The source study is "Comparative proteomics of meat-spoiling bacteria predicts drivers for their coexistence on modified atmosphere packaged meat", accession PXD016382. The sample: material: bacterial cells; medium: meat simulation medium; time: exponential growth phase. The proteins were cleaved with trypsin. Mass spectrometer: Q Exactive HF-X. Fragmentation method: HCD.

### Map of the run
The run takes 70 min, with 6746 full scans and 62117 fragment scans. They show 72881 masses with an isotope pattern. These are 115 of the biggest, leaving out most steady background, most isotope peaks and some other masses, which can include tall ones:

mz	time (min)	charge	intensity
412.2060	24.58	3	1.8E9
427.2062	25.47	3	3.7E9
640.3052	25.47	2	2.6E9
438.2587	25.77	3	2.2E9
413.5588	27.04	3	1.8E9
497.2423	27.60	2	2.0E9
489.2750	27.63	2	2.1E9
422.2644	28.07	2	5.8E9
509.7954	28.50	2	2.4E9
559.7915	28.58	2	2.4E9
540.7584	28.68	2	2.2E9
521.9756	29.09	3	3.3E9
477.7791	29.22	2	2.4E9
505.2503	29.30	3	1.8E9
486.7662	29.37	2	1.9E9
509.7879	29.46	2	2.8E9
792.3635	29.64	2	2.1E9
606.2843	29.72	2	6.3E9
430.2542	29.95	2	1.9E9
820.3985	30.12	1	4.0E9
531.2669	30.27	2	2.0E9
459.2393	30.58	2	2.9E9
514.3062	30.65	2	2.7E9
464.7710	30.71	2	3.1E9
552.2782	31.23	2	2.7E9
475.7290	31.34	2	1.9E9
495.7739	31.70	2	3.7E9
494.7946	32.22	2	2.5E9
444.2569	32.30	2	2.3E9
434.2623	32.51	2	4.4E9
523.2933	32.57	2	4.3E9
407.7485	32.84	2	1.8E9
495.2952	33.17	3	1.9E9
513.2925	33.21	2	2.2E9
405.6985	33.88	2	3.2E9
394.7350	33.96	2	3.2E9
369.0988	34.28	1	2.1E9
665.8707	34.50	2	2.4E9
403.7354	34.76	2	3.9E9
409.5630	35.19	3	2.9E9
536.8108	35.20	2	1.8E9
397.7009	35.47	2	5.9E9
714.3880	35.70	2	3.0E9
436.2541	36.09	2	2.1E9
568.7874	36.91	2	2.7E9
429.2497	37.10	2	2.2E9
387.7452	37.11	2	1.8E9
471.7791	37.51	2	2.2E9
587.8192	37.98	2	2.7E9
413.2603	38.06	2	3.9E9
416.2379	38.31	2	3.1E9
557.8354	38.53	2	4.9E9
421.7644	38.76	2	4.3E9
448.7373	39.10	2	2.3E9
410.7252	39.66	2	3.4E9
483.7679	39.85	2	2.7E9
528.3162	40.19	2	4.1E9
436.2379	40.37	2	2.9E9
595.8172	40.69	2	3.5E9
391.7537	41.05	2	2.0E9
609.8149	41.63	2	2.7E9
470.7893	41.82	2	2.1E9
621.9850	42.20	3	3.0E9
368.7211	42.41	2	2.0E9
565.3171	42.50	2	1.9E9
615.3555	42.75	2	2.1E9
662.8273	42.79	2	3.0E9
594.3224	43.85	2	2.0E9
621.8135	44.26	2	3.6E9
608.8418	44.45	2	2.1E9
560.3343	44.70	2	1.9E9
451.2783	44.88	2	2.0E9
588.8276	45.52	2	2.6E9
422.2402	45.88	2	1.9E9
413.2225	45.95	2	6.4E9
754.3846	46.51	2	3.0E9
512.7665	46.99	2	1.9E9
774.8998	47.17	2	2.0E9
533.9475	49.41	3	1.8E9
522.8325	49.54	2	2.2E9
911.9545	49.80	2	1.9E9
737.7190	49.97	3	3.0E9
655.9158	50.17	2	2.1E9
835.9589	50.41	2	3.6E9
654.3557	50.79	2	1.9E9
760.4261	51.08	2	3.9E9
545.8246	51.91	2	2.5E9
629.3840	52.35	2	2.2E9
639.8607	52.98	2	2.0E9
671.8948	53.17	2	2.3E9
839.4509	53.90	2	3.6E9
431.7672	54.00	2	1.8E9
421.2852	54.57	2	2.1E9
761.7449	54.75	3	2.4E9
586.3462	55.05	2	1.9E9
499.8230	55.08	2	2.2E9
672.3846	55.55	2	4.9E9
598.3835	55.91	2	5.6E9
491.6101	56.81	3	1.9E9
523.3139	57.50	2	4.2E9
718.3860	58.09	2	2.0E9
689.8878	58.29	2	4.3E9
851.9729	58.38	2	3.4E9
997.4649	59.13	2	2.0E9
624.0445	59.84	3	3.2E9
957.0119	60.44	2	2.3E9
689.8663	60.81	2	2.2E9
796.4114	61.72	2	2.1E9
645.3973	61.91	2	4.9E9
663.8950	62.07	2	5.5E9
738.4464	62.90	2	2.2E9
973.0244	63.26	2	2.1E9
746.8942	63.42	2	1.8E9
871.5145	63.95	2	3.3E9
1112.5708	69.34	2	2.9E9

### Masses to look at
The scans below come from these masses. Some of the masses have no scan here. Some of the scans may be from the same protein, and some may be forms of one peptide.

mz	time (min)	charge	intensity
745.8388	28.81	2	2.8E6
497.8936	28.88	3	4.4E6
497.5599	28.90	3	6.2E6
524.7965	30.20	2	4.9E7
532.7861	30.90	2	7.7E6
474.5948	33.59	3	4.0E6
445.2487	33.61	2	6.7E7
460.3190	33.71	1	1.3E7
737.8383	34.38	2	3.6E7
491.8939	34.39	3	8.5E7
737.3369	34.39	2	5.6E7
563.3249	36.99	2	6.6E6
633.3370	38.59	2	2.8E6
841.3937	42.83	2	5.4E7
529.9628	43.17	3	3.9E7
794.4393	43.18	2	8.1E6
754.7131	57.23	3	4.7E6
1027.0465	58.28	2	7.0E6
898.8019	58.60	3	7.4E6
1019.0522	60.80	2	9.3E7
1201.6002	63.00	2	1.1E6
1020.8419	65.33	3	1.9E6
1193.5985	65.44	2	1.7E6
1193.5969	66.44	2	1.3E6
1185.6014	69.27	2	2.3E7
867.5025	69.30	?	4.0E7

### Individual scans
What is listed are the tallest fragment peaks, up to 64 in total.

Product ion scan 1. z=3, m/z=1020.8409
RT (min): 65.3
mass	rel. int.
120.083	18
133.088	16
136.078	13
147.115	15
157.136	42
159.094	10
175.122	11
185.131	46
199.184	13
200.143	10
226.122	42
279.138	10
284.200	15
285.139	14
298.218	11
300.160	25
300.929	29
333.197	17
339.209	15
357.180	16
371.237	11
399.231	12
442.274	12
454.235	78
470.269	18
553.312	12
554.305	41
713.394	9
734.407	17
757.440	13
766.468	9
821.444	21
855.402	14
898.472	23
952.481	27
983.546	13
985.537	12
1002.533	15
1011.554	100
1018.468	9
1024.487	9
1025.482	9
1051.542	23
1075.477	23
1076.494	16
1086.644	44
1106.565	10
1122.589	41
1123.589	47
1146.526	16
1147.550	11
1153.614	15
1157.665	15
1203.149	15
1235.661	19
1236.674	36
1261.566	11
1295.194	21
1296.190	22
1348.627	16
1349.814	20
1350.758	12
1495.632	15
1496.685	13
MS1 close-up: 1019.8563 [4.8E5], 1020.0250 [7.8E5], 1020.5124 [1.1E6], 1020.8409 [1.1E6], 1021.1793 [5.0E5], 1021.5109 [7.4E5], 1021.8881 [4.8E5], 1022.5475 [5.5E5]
Peak labels: 1011.554 b9; 454.235 int. PQID; 1236.674 b11; 898.472 b8; 120.083 F immonium; 333.197 y2; 1146.526 y9; 357.180 int. QID; 147.115 y1; 339.209 int. LPQ; 285.139 b2; 855.402 y6; 136.078 Y immonium; 1261.566 y10; 159.094 W immonium; 713.394 b6; 1018.468 y7; 1024.487 y17++
Possible peptides:
* HFPIAFNALPQIDVFSDAGYTYEEWK selected as M+2 [probable]
Protein: Aspartate-semialdehyde dehydrogenase (asd, A0AAW8R7L7)

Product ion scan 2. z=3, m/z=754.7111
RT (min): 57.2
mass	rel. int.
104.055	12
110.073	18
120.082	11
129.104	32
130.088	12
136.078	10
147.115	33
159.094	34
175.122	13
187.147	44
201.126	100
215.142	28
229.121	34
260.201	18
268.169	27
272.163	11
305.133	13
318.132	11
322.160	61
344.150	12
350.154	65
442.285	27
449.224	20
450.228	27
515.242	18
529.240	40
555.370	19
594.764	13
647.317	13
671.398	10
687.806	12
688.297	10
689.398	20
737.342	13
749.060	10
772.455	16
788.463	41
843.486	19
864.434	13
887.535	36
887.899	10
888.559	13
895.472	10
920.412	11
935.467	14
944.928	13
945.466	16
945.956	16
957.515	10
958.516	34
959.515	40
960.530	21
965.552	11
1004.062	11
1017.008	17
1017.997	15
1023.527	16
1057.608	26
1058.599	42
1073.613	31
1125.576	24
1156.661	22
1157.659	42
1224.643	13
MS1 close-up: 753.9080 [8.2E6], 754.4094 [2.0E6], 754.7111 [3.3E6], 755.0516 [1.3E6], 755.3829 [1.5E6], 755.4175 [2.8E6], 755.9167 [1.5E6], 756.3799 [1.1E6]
Peak labels: 201.126 a2; 350.154 b6-NH3++; 187.147 y3++; 788.463 y7; 529.240 b9++; 887.535 y8; 229.121 b2; 159.094 W immonium; 147.115 y1; 129.104 y1-H2O; 1073.613 y9; 689.398 y6; 110.073 H immonium; 260.201 y2; 1017.008 y17++; 594.764 b10++; 944.928 b16++; 737.342 b12++; 130.088 y1-NH3; 104.055 M immonium; 687.806 b11++; 344.150 b3; 120.082 F immonium; 920.412 b8; 887.899 b15++
Possible peptides:
* DLDEDKGFHMWVVSDNLLK selected as M+1 [secure]
Protein: Aspartate-semialdehyde dehydrogenase (asd, A0AAW8R7L7)

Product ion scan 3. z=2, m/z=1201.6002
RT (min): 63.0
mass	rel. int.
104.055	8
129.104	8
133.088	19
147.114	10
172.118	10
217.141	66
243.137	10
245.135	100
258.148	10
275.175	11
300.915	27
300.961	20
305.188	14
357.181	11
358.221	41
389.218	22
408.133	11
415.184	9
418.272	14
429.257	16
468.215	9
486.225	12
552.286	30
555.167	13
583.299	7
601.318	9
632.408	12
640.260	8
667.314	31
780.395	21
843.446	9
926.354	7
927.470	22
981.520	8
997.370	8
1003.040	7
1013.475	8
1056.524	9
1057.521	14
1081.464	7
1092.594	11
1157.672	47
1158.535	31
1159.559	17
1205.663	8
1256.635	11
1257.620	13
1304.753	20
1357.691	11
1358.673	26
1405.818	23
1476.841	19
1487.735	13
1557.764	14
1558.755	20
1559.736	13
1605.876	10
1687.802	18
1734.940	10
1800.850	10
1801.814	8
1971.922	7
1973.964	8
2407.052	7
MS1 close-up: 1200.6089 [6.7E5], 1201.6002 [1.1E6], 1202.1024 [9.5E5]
Peak labels: 1157.672 y11; 1405.818 y13; 1304.753 y12; 1476.841 y14; 418.272 y4; 305.188 y3; 555.167 b4; 632.408 y6; 408.133 b3; 1605.876 y15; 147.114 y1; 1734.940 y16; 104.055 M immonium; 129.104 y1-H2O; 997.370 b8; 926.354 b7
Possible peptides:
* MM(+15.99)EM(+15.99)LEEATFPIESVTLLASK [favoured]
* M(+15.99)MEM(+15.99)LEEATFPIESVTLLASK [outside chance]
The doubt is over which residue is modified.
Protein: Aspartate-semialdehyde dehydrogenase (asd, A0AAW8R7L7)
Looks chimeric with: MIIANGLEAETVTEFLDYNQK, charge 2, m/z 1200.11; its peaks: 245.135 b2; 275.175 y2; 358.221 b3; 389.218 y3; 429.257 b4; 552.286 y4; 667.314 y5; 780.395 y6; 927.470 y7; 1256.635 y10; 1557.764 y13

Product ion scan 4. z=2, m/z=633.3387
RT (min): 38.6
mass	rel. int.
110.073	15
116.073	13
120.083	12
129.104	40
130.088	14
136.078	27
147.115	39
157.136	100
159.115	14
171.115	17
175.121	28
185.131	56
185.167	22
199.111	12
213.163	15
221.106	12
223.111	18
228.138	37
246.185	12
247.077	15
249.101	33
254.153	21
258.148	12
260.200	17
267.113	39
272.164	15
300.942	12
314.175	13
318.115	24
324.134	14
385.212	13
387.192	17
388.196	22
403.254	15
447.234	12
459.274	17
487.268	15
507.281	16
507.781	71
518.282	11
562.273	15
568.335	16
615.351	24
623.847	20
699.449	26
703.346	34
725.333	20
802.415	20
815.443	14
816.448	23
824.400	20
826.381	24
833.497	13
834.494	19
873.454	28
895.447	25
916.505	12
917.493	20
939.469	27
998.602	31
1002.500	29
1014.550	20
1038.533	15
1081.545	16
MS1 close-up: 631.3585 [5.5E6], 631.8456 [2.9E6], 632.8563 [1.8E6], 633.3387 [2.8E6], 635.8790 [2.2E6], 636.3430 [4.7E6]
Peak labels: 228.138 b3; 175.121 y1; 939.469 y8; 136.078 Y immonium; 826.381 y7; 1038.533 y9
Possible peptides:
* GAVVIDNTSAYR [probable]
Protein: Aspartate-semialdehyde dehydrogenase (asd, A0AAW8R7L7)

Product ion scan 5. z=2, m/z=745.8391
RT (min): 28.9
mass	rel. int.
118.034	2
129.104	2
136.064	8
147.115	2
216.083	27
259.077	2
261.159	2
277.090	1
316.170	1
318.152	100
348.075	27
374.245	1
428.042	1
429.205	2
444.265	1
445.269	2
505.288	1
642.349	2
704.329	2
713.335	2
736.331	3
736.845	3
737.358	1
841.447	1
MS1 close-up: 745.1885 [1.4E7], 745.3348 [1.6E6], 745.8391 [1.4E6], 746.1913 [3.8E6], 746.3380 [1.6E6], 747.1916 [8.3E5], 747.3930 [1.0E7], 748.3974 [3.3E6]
Peak labels: 736.331 precursor-H2O++; 261.159 y2; 129.104 y1-H2O; 713.335 precursor-CH4SO++; 259.077 b2-H2O; 147.115 y1; 642.349 y5; 505.288 y4; 841.447 y7; 374.245 y3; 277.090 b2
Possible peptides:
* EM(+15.99)EDQAQHMLNK selected as M+1 [probable]
Protein: Aspartate-semialdehyde dehydrogenase (asd, A0AAW8R7L7)

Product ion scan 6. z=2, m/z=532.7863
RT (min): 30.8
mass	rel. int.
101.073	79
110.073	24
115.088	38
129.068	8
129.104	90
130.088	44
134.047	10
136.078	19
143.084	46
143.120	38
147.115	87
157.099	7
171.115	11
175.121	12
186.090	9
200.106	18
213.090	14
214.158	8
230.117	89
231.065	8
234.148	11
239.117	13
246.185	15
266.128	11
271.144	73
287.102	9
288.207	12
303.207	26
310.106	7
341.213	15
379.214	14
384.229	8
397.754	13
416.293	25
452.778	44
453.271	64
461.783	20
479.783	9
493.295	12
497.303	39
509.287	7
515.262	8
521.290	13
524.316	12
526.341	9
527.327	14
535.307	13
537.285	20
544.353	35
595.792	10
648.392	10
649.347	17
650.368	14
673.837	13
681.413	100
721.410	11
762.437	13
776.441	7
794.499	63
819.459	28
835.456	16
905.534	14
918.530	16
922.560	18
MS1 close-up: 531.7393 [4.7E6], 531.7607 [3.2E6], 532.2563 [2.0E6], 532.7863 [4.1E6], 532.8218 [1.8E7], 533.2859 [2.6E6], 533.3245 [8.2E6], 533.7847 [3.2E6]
Peak labels: 230.117 y2; 101.073 Q immonium; 110.073 H immonium; 537.285 b5; 835.456 b8; 213.090 y2-NH3; 650.368 b6; 239.117 b2; 721.410 b7; 509.287 a5
Possible peptides:
* THQGIIANPN [favoured]
Protein: Aspartate-semialdehyde dehydrogenase (asd, A0AAW8R7L7), if the peptide is right

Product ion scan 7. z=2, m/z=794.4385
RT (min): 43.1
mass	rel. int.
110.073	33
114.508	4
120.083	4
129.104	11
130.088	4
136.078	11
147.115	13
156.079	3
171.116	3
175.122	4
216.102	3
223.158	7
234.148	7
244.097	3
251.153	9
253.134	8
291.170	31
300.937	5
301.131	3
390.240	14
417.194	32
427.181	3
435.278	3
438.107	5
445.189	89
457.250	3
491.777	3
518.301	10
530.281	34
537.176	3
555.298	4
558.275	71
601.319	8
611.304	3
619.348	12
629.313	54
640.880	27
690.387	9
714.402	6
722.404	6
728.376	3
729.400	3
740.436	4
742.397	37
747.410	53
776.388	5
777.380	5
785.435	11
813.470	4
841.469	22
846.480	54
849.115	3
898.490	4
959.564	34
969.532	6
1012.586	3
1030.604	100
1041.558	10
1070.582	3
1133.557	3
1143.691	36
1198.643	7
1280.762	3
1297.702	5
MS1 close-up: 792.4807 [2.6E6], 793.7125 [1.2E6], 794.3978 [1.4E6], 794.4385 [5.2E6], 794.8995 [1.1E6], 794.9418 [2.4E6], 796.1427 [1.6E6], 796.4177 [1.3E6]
Peak labels: 1030.604 y12; 445.189 b4; 558.275 b5; 629.313 b6; 846.480 y10; 747.410 y9; 742.397 b7; 1143.691 y13; 959.564 y11; 530.281 a5; 110.073 H immonium; 417.194 a4; 291.170 y3; 640.880 y14++; 841.469 b8; 390.240 y4; 147.115 y1; 619.348 y7; 129.104 y1-H2O; 136.078 Y immonium; 785.435 precursor-H2O++; 518.301 y6; 251.153 int. HI; 690.387 y8; 601.319 a6; 234.148 y2; 223.158 int. HI-CO; 1198.643 b13; 969.532 b10; 714.402 a7; 1297.702 b14; 130.088 y1-NH3; 555.298 b12-H2O++; 813.470 a8; 898.490 b9; 427.181 b4-H2O; 1012.586 y12-H2O; 611.304 b6-H2O; 171.116 int. AV; 1070.582 b11; 301.131 int. YH; 435.278 int. HIAI; 729.400 y9-H2O
Possible peptides:
* SGYHIAIVGATGAVGSK [secure]
Protein: Aspartate-semialdehyde dehydrogenase (asd, A0AAW8R7L7)

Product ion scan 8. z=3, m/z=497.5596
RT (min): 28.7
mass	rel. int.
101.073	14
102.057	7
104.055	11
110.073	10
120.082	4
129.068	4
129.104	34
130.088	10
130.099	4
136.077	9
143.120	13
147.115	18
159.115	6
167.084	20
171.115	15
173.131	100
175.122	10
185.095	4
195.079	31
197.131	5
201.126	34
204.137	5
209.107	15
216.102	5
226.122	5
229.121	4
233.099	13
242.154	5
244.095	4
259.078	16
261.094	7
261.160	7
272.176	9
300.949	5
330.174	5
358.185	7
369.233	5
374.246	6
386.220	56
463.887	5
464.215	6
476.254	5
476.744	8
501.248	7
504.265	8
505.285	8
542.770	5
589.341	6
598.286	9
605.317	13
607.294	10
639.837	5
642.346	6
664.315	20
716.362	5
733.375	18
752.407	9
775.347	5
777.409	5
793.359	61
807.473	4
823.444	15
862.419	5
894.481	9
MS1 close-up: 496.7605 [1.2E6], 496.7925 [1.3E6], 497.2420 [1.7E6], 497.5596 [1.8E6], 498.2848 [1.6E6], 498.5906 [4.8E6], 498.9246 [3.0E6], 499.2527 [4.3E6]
Peak labels: 129.104 y1-H2O; 147.115 y1; 259.078 b2-H2O; 101.073 Q immonium; 104.055 M immonium; 110.073 H immonium; 607.294 y10++; 130.088 y1-NH3; 598.286 y10-H2O++; 476.744 y8-NH3++; 505.285 y4; 261.160 y2; 102.057 a1; 642.346 y5; 374.246 y3; 542.770 y9++
Possible peptides:
* EM(+15.99)EDQAQHMLNK selected as M+1 [secure]
Protein: Aspartate-semialdehyde dehydrogenase (asd, A0AAW8R7L7)

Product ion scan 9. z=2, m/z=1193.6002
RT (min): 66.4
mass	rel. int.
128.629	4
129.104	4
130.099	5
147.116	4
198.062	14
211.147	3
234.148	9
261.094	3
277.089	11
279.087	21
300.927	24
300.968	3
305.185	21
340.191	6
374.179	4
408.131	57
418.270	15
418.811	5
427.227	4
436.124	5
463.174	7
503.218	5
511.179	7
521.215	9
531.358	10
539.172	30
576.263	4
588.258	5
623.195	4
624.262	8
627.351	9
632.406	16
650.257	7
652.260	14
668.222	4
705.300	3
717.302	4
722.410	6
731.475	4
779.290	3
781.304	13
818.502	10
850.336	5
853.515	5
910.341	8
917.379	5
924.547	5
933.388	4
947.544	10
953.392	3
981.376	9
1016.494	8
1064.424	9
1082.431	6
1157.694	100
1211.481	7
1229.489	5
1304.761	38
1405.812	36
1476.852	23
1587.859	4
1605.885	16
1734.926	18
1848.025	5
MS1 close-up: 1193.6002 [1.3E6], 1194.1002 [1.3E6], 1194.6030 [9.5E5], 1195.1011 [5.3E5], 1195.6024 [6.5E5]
Peak labels: 1157.694 y11; 408.131 b3; 1304.761 y12; 1405.812 y13; 539.172 b4; 1476.852 y14; 305.185 y3; 279.087 b2; 1734.926 y16; 632.406 y6; 1605.885 y15; 418.270 y4; 652.260 b5; 781.304 b6; 818.502 y8; 947.544 y9; 531.358 y5; 1064.424 b9-H2O; 981.376 b8; 234.148 y2; 910.341 b7; 624.262 a5; 1211.481 b10-H2O; 511.179 a4; 1082.431 b9; 340.191 int. PIE; 1848.025 y17; 588.258 b5-CH4SO; 1229.489 b10; 374.179 int. EML; 731.475 y7; 147.116 y1; 427.227 int. PIES; 129.104 y1-H2O; 717.302 b6-CH4SO; 261.094 int. ME; 953.392 a8; 211.147 int. PI
Possible peptides:
* M(+15.99)MEMLEEATFPIESVTLLASK [favoured]
* MM(+15.99)EMLEEATFPIESVTLLASK [outside chance]
The doubt is over which residue is modified.
Protein: Aspartate-semialdehyde dehydrogenase (asd, A0AAW8R7L7)

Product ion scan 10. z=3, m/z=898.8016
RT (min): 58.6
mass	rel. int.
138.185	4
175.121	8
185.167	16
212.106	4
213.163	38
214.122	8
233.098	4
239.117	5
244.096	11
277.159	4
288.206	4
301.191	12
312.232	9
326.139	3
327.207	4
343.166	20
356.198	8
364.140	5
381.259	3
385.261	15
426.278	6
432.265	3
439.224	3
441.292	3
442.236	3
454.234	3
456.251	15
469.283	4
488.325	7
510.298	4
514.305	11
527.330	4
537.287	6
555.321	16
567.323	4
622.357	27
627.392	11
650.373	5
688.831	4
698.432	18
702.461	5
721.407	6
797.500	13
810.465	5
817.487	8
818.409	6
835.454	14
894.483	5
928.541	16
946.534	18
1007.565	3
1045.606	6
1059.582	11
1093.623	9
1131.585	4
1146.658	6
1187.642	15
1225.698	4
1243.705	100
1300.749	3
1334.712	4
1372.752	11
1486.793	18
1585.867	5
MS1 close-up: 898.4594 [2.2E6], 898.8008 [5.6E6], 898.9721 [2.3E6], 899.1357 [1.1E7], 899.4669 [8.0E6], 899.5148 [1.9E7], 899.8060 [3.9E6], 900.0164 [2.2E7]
Peak labels: 698.432 y6; 928.541 y8; 1187.642 y10; 385.261 y3; 835.454 b8; 797.500 y7; 514.305 y4; 1059.582 y9; 627.392 y5; 175.121 y1; 537.287 b5; 721.407 b7; 818.409 b15++; 650.373 b6; 239.117 b2; 288.206 y2; 688.831 b13-H2O++
Possible peptides:
* THQGIIANPNC(+57.02)STIQMMVALEPIR [secure]
Protein: Aspartate-semialdehyde dehydrogenase (asd, A0AAW8R7L7)
Looks chimeric with: VLVNEPTVEDTISILR, charge 2, m/z 899.51; its peaks: 213.163 b2; 312.232 b3; 426.278 b4; 488.325 y4; 555.321 b5; 702.461 y6; 817.487 y7; 946.534 y8; 1045.606 y9; 1146.658 y10; 1243.705 y11; 1372.752 y12; 1486.793 y13; 1585.867 y14

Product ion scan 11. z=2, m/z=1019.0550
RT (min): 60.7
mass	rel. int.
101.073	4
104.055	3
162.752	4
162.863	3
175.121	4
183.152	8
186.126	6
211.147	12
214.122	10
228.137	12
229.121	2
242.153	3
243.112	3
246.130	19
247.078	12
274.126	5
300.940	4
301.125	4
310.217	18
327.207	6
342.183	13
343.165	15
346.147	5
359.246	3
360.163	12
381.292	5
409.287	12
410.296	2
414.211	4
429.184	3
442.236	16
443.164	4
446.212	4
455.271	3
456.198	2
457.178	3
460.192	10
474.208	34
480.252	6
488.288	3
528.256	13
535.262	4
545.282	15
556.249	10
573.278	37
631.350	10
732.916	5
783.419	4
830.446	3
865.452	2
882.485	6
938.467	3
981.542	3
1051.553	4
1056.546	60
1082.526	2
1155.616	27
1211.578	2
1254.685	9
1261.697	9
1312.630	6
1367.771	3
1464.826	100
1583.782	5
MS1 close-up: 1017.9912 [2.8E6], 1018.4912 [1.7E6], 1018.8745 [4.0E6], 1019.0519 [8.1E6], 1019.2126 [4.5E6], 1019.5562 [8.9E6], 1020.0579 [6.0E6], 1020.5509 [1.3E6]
Peak labels: 1464.826 y13; 1056.546 y9; 573.278 b5; 474.208 b4; 1155.616 y10; 310.217 int. VPL; 442.236 int. DLNV; 343.165 int. DLN; 545.282 a5; 211.147 int. PL; 228.137 int. LN; 247.078 b2; 409.287 int. VPLV; 360.163 b3; 556.249 b5-NH3; 214.122 int. NV; 1254.685 y11; 183.152 int. PL-CO; 327.207 int. LNV; 882.485 b8; 186.126 int. NV-CO; 732.916 y13++; 446.212 a4; 783.419 b7; 175.121 y1; 830.446 y7; 1367.771 y12; 457.178 b4-NH3; 359.246 y3; 104.055 M immonium; 488.288 y4; 229.121 int. DL; 456.198 b4-H2O
Possible peptides:
* MDLNVPLVVPEVNEEALR [secure]
Protein: Aspartate-semialdehyde dehydrogenase (asd, A0AAW8R7L7)

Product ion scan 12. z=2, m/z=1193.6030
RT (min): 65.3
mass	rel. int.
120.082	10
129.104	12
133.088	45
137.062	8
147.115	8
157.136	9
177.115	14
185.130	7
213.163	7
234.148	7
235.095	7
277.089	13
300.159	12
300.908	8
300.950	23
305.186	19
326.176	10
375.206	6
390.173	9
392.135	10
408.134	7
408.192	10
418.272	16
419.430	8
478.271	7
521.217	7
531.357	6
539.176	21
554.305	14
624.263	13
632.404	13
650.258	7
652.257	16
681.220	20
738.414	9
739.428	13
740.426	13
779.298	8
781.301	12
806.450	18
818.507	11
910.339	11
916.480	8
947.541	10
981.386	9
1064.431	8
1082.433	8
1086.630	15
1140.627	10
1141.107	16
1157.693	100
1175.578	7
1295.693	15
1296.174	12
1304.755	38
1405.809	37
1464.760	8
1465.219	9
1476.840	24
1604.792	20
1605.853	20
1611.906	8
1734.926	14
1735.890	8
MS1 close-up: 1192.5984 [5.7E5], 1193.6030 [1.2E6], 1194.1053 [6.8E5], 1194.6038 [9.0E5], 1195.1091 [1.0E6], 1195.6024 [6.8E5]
Peak labels: 1157.693 y11; 1304.755 y12; 1405.809 y13; 1476.840 y14; 539.176 b4; 305.186 y3; 418.272 y4; 652.257 b5; 1734.926 y16; 277.089 int. EM(+15.99); 632.404 y6; 624.263 a5; 781.301 b6; 129.104 y1-H2O; 910.339 b7; 818.507 y8; 392.135 b3; 120.082 F immonium; 947.541 y9; 157.136 int. LA-CO; 390.173 int. EM(+15.99)L; 981.386 b8; 1064.431 b9-H2O; 147.115 y1; 1082.433 b9; 185.130 int. LA; 235.095 a2; 234.148 y2; 521.217 int. MEM(+15.99)L; 531.357 y5
Possible peptides:
* MMEM(+15.99)LEEATFPIESVTLLASK [favoured]
* M(+15.99)MEMLEEATFPIESVTLLASK [outside chance]
* MM(+15.99)EMLEEATFPIESVTLLASK [outside chance]
The doubt is over which residue is modified.
Protein: Aspartate-semialdehyde dehydrogenase (asd, A0AAW8R7L7)

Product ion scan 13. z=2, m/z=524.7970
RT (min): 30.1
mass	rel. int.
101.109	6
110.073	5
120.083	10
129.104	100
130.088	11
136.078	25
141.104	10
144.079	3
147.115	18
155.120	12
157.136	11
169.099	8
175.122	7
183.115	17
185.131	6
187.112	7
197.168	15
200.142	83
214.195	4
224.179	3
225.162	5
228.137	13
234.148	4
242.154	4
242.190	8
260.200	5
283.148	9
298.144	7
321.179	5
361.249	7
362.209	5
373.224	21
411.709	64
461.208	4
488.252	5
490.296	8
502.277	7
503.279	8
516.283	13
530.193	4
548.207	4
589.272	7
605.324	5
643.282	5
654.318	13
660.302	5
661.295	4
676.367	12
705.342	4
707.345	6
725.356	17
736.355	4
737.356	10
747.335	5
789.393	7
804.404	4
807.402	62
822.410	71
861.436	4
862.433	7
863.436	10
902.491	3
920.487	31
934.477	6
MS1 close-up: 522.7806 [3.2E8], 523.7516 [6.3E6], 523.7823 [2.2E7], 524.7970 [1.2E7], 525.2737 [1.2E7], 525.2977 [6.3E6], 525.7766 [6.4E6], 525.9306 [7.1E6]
Peak labels: 129.104 y1-H2O; 807.402 y7; 920.487 y8; 147.115 y1; 516.283 precursor-NH3++; 676.367 y6; 130.088 y1-NH3; 242.190 b2; 490.296 y4; 789.393 b7; 361.249 y3; 101.109 a1; 225.162 b2-NH3; 260.200 y2; 605.324 y5; 214.195 a2; 224.179 b2-H2O
Possible peptides:
* KIMADETIK [secure]
Protein: Aspartate-semialdehyde dehydrogenase (asd, A0AAW8R7L7)

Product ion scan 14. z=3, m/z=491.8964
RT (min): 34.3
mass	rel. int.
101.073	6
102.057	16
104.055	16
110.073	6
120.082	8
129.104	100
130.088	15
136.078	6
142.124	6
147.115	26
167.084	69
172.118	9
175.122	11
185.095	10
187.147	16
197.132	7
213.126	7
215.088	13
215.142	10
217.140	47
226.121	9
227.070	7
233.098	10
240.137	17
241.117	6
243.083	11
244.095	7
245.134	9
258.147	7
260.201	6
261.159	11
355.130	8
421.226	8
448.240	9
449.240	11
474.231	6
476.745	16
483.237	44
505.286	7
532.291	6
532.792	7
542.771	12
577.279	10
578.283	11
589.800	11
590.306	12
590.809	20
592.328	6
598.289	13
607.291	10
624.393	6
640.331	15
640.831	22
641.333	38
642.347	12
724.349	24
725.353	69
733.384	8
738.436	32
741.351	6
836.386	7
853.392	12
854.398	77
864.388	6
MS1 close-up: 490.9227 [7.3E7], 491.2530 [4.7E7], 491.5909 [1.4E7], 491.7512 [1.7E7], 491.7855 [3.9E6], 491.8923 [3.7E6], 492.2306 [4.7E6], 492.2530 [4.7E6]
Peak labels: 129.104 y1-H2O; 147.115 y1; 102.057 a1; 476.745 y8-NH3++; 104.055 M immonium; 130.088 y1-NH3; 598.289 y10-H2O++; 542.771 y9++; 642.347 y5; 261.159 y2; 243.083 b2-H2O; 607.291 y10++; 233.098 a2; 421.226 y7++; 505.286 y4; 101.073 Q immonium; 110.073 H immonium
Possible peptides:
* EMEDQAQHMLNK [probable]
Protein: Aspartate-semialdehyde dehydrogenase (asd, A0AAW8R7L7)

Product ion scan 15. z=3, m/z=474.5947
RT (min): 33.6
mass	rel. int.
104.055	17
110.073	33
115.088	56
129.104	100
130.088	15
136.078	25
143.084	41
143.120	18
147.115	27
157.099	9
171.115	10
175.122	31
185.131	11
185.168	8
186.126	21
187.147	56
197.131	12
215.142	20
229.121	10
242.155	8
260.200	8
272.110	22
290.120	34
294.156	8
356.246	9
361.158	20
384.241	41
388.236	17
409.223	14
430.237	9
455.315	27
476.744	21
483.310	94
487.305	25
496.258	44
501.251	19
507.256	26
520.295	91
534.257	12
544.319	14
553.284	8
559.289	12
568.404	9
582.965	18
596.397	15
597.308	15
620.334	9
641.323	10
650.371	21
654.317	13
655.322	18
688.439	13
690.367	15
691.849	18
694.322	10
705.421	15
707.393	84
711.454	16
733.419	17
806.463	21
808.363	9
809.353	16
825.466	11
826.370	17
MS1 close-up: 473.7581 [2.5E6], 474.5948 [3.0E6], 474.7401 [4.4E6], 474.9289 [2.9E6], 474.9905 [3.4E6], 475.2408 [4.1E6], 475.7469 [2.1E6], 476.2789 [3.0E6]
Compared with scan 4, this peptide measures about 156.10 Da heavier. Shared peaks include scan 4's y1 and y7. Moved by the same mass: scan 4's b3 to 384.241 (b4 here).
Peak labels: 483.310 b5; 496.258 y4; 384.241 b4; 175.122 y1; 455.315 a5; 136.078 Y immonium; 826.370 y7; 809.353 y7-NH3; 597.308 y5; 596.397 b6; 409.223 y3; 825.466 b8; 694.322 y6-NH3; 568.404 a6; 808.363 y7-H2O; 356.246 a4; 242.155 b5++
Possible peptides:
* RGAVVIDNTSAYR [secure]
Protein: Aspartate-semialdehyde dehydrogenase (asd, A0AAW8R7L7)
Looks chimeric with: AAVGYVVNR, charge 2, m/z 474.77; its peaks: 143.084 b2; 388.236 y3; 487.305 y4; 650.371 y5; 707.393 y6; 806.463 y7

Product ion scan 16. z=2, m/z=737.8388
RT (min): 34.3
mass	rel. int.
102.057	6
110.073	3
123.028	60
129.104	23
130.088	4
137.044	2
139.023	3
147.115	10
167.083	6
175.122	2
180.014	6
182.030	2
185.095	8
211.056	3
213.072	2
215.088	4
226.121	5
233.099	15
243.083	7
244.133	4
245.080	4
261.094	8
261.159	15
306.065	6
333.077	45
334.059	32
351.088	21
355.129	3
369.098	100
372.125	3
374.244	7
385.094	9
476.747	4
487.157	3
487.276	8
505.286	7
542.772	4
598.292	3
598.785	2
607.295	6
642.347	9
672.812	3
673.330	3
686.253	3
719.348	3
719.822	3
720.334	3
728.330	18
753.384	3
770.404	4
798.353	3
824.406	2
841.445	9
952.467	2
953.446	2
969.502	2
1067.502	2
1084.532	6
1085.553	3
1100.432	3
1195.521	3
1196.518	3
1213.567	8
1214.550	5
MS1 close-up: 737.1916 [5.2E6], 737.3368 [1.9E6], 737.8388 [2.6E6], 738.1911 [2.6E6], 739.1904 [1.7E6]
Peak labels: 129.104 y1-H2O; 728.330 precursor-H2O++; 261.159 y2; 233.099 a2; 147.115 y1; 642.347 y5; 841.445 y7; 261.094 b2; 1213.567 y10; 487.276 y4-H2O; 505.286 y4; 374.244 y3; 243.083 b2-H2O; 1084.532 y9; 102.057 a1; 607.295 y10++; 130.088 y1-NH3; 244.133 y2-NH3; 770.404 y6; 476.747 y8-NH3++; 542.772 y9++; 372.125 b3-H2O; 672.812 y11++; 487.157 b4-H2O; 598.292 y10-H2O++; 1100.432 b9; 753.384 y6-NH3; 686.253 b6-H2O; 110.073 H immonium; 969.502 y8; 1067.502 y9-NH3; 598.785 y10-NH3++; 952.467 y8-NH3
Possible peptides:
* EMEDQAQHMLNK selected as M+1 [secure]
Protein: Aspartate-semialdehyde dehydrogenase (asd, A0AAW8R7L7)

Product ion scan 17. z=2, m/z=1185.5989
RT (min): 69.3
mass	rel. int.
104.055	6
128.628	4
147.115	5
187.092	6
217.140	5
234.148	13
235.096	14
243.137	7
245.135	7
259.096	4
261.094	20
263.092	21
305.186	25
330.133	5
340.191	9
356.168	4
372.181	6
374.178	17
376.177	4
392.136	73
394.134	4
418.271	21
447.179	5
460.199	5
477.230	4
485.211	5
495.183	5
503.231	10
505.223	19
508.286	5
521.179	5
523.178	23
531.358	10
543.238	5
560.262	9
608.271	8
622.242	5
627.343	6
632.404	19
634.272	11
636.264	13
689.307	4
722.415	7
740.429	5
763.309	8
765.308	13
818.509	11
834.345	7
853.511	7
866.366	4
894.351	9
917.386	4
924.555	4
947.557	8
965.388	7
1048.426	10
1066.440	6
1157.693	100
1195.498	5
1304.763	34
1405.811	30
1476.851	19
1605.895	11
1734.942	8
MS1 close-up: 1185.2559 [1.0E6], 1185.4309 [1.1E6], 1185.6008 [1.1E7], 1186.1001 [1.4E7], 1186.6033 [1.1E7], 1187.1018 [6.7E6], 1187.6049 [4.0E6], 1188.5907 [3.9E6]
Peak labels: 1157.693 y11; 392.136 b3; 1304.763 y12; 1405.811 y13; 305.186 y3; 523.178 b4; 263.092 b2; 418.271 y4; 261.094 int. ME; 1476.851 y14; 505.223 int. MEML; 632.404 y6; 374.178 int. EML; 235.096 a2; 636.264 b5; 765.308 b6; 234.148 y2; 1605.895 y15; 818.509 y8; 531.358 y5; 1048.426 b9-H2O; 894.351 b7; 340.191 int. PIE; 1734.942 y16; 608.271 a5; 947.557 y9; 243.137 int. LE; 965.388 b8; 245.135 int. ML; 372.181 int. LEE; 1066.440 b9; 104.055 M immonium; 627.343 int. PIESVT; 147.115 y1; 495.183 a4; 330.133 int. EEA; 1195.498 b10-H2O; 217.140 int. ML-CO; 356.168 int. EML-H2O; 259.096 int. EE
Possible peptides:
* MMEMLEEATFPIESVTLLASK [secure]
Protein: Aspartate-semialdehyde dehydrogenase (asd, A0AAW8R7L7)

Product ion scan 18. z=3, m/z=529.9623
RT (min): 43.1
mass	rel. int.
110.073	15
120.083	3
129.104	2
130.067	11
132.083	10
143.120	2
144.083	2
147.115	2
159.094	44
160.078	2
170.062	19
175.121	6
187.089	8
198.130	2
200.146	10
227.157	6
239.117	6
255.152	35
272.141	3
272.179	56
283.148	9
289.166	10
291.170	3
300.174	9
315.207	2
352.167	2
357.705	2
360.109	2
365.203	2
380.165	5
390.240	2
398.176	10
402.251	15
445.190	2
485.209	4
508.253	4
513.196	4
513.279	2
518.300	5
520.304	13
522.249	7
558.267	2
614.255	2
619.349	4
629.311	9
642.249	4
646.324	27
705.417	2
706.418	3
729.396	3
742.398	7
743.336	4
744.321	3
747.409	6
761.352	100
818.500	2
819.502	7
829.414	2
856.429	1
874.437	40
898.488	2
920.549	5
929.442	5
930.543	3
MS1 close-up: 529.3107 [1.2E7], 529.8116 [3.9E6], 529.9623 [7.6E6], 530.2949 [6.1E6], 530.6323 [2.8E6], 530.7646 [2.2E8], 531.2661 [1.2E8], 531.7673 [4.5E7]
Same neutral mass as scan 7, in a different charge state and at about the same time. Shared peaks include that scan's b7, b9, y1, y3, y4, y6, y7 and y9.
Peak labels: 110.073 H immonium; 629.311 b6; 742.398 b7; 747.409 y9; 518.300 y6; 619.349 y7; 291.170 y3; 729.396 y9-H2O; 390.240 y4; 129.104 y1-H2O; 898.488 b9; 445.190 b4; 365.203 y9-H2O++; 147.115 y1
Possible peptides:
* SGYHIAIVGATGAVGSK [probable]
Protein: Aspartate-semialdehyde dehydrogenase (asd, A0AAW8R7L7)
Looks chimeric with: WLDDEINR, charge 2, m/z 530.76; its peaks: 175.121 y1; 289.166 y2; 300.174 b2; 402.251 y3; 646.324 y5; 761.352 y6; 874.437 y7

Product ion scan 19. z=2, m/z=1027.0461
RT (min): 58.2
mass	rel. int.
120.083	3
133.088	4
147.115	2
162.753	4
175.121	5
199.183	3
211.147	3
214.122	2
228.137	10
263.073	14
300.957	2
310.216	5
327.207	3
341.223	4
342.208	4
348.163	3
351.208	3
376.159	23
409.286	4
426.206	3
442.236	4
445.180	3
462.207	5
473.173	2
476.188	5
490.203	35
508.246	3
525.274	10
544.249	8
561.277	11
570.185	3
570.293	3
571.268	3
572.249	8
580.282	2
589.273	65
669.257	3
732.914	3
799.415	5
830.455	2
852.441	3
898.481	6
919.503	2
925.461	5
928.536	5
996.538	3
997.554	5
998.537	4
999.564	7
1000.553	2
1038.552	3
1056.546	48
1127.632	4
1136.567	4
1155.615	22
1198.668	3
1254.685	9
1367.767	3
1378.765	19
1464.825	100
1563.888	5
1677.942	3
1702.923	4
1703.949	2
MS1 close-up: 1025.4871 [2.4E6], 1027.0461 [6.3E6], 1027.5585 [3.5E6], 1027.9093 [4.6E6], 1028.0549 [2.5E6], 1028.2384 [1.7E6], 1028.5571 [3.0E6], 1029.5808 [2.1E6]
Relative to scan 11, the neutral mass is about 15.98 Da heavier. Recurring here: that scan's y1, y7, y9, y10, y11, y12, y13 and y13++. Shifted by that mass: scan 11's b5 to 589.273, b7 to 799.415, b8 to 898.481.
Peak labels: 1464.825 y13; 589.273 b5; 1056.546 y9; 490.203 b4; 376.159 b3; 1155.615 y10; 263.073 b2; 561.277 a5; 525.274 b5-CH4SO; 228.137 int. LN; 1254.685 y11; 572.249 b5-NH3; 898.481 b8; 310.216 int. VPL; 1563.888 y14; 997.554 b9; 799.415 b7; 462.207 a4; 175.121 y1; 442.236 int. DLNV; 409.286 int. VPLV; 1677.942 y15; 571.268 b5-H2O; 1367.767 y12; 327.207 int. LNV; 732.914 y13++; 426.206 b4-CH4SO; 211.147 int. PL; 348.163 a3; 830.455 y7; 214.122 int. NV; 473.173 b4-NH3
Possible peptides:
* M(+15.99)DLNVPLVVPEVNEEALR [secure]
Protein: Aspartate-semialdehyde dehydrogenase (asd, A0AAW8R7L7)

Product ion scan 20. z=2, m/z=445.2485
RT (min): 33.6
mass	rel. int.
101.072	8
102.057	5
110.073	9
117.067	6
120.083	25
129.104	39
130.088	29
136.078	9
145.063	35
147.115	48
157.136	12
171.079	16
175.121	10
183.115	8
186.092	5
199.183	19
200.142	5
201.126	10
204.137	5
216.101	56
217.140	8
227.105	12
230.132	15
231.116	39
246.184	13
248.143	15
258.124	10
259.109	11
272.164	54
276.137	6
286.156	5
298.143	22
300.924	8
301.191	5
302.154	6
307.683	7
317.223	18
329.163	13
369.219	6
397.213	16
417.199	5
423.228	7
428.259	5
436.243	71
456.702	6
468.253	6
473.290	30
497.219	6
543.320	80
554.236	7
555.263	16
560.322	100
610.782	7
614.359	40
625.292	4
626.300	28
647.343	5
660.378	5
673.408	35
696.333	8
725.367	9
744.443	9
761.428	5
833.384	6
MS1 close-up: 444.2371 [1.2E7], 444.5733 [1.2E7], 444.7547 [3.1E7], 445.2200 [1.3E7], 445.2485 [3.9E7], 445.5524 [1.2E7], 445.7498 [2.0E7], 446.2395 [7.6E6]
Peak labels: 543.320 y5; 436.243 precursor-H2O++; 272.164 y5++; 147.115 y1; 614.359 y6; 129.104 y1-H2O; 130.088 y1-NH3; 626.300 b6-H2O; 120.083 F immonium; 298.143 int. APE; 317.223 y3; 397.213 int. PEAV; 555.263 b5-H2O; 248.143 a2; 329.163 b3-H2O; 246.184 y2; 227.105 int. PE; 259.109 b2-NH3; 258.124 b2-H2O; 725.367 b7-H2O; 101.072 a1; 307.683 y6++; 276.137 b2; 102.057 E immonium; 761.428 y7; 428.259 y4-H2O
Possible peptides:
* QFAPEAVK [secure]
Protein: Aspartate-semialdehyde dehydrogenase (asd, A0AAW8R7L7)
Looks chimeric with: LLNC(+57.02)HASDFEK, charge 3, m/z 445.22; its peaks: 423.228 y3; 625.292 y5; 696.333 y6; 833.384 y7

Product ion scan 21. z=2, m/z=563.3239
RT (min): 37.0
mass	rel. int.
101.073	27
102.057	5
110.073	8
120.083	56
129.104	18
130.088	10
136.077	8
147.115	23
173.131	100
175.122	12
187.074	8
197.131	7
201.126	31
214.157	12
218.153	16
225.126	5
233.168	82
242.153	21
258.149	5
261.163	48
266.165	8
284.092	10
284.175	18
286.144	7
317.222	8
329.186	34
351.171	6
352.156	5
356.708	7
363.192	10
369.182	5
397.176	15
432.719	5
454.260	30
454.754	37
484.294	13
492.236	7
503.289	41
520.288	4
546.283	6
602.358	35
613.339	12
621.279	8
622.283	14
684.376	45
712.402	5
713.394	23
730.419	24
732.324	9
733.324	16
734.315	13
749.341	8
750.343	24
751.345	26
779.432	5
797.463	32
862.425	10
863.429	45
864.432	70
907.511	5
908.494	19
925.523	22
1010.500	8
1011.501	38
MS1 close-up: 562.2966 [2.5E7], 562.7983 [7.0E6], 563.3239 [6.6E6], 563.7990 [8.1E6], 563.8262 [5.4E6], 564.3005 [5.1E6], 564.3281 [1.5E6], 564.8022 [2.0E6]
Peak labels: 173.131 a2; 684.376 y6; 454.754 y8-NH3++; 329.186 b3; 797.463 y7; 201.126 b2; 454.260 y8-H2O++; 101.073 Q immonium; 147.115 y1; 925.523 y8; 908.494 y8-NH3; 129.104 y1-H2O; 284.175 y2; 484.294 y4; 613.339 y5; 130.088 y1-NH3; 266.165 y2-H2O; 110.073 H immonium; 907.511 y8-H2O; 102.057 E immonium
Possible peptides:
* SIQIAESLHK [secure]
Protein: Aspartate-semialdehyde dehydrogenase (asd, A0AAW8R7L7)

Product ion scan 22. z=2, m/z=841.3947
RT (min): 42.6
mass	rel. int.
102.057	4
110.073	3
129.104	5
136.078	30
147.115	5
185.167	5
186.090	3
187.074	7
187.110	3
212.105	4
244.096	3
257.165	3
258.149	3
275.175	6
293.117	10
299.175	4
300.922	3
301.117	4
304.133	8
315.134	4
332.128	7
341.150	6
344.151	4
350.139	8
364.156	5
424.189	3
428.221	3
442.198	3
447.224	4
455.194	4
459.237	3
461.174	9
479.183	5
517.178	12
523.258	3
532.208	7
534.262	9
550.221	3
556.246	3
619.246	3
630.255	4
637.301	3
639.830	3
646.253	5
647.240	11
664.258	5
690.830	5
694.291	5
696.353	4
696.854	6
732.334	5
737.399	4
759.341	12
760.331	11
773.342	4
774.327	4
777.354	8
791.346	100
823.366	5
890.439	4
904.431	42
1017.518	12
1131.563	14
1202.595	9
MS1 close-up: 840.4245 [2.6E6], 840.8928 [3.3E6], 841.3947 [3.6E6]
Peak labels: 791.346 y7; 904.431 y8; 136.078 Y immonium; 1131.563 y10; 517.178 int. PC(+57.02)SGD; 1017.518 y9; 759.341 b7-H2O; 760.331 b7-NH3; 647.240 b6-NH3; 293.117 int. YE; 1202.595 y11; 461.174 b4-H2O; 534.262 y5; 777.354 b7; 350.139 b3; 187.074 b2; 332.128 b3-H2O; 532.208 b5-H2O; 275.175 y2; 646.253 b6-H2O; 129.104 y1-H2O; 364.156 int. YEA; 479.183 b4; 694.291 y6; 147.115 y1; 102.057 a1; 315.134 int. EAN; 774.327 y7-NH3; 447.224 y4; 773.342 y7-H2O; 890.439 b8; 299.175 int. ANI; 301.117 int. GDQ; 186.090 int. AN; 550.221 b5; 258.149 y2-NH3; 244.096 int. DQ; 257.165 y2-H2O; 428.221 int. EANI
Possible peptides:
* EGYEANILPC(+57.02)SGDQK selected as M+1 [secure]
Protein: Aspartate-semialdehyde dehydrogenase (asd, A0AAW8R7L7)

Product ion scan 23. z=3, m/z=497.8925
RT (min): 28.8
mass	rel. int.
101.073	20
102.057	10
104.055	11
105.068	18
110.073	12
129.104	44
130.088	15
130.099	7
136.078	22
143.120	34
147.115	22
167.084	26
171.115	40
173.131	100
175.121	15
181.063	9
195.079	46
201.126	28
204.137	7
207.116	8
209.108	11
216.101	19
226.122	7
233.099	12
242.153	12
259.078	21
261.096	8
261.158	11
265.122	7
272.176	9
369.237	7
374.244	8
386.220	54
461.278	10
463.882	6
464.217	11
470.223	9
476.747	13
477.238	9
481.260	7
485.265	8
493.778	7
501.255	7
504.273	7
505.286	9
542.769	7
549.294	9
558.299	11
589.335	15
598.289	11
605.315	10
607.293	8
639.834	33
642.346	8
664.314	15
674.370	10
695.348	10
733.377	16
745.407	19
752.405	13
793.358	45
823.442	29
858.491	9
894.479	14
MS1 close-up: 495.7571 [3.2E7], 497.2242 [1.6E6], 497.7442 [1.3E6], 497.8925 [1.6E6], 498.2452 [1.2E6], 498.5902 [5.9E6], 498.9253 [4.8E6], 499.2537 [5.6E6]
Peak labels: 129.104 y1-H2O; 147.115 y1; 259.078 b2-H2O; 101.073 Q immonium; 130.088 y1-NH3; 476.747 y8-NH3++; 110.073 H immonium; 598.289 y10-H2O++; 104.055 M immonium; 261.158 y2; 102.057 a1; 505.286 y4; 607.293 y10++; 374.244 y3; 642.346 y5; 542.769 y9++
Possible peptides:
* EM(+15.99)EDQAQHMLNK selected as M+2 [probable]
Protein: Aspartate-semialdehyde dehydrogenase (asd, A0AAW8R7L7)

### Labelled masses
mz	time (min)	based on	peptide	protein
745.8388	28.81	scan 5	EM(+15.99)EDQAQHMLNK selected as M+1	asd
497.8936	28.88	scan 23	EM(+15.99)EDQAQHMLNK selected as M+2	asd
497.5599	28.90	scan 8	EM(+15.99)EDQAQHMLNK selected as M+1	asd
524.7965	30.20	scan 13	KIMADETIK	asd
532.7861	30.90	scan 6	THQGIIANPN (uncertain)	asd, if the peptide is right
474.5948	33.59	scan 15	RGAVVIDNTSAYR	asd
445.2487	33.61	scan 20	QFAPEAVK	asd
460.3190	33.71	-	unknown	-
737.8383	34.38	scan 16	EMEDQAQHMLNK selected as M+1	asd
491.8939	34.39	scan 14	EMEDQAQHMLNK	asd
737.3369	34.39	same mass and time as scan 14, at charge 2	EMEDQAQHMLNK	asd
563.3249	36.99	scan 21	SIQIAESLHK	asd
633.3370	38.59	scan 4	GAVVIDNTSAYR	asd
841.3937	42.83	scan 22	EGYEANILPC(+57.02)SGDQK selected as M+1	asd
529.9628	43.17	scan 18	SGYHIAIVGATGAVGSK	asd
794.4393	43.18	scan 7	SGYHIAIVGATGAVGSK	asd
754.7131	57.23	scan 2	DLDEDKGFHMWVVSDNLLK selected as M+1	asd
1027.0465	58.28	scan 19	M(+15.99)DLNVPLVVPEVNEEALR	asd
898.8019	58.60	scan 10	THQGIIANPNC(+57.02)STIQMMVALEPIR	asd
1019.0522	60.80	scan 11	MDLNVPLVVPEVNEEALR	asd
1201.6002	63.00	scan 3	MM(+15.99)EM(+15.99)LEEATFPIESVTLLASK (site uncertain)	asd
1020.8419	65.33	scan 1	HFPIAFNALPQIDVFSDAGYTYEEWK selected as M+2	asd
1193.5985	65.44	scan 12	MMEM(+15.99)LEEATFPIESVTLLASK (site uncertain)	asd
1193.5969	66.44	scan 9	M(+15.99)MEMLEEATFPIESVTLLASK (site uncertain)	asd
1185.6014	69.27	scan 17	MMEMLEEATFPIESVTLLASK	asd
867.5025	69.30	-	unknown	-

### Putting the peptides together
- Scans 1, 2, 3, 4, 5, 7, 8, 9, 10, 11, 12, 13, 14, 15, 16, 17, 18, 19, 20, 21, 22 and 23: 13 peptides of Aspartate-semialdehyde dehydrogenase (asd, A0AAW8R7L7). These scans cover residues 2-39, 80-142, 168-220, 227-235, 308-326 and 332-341 of its 347 residues. Scan 6 may belong here too.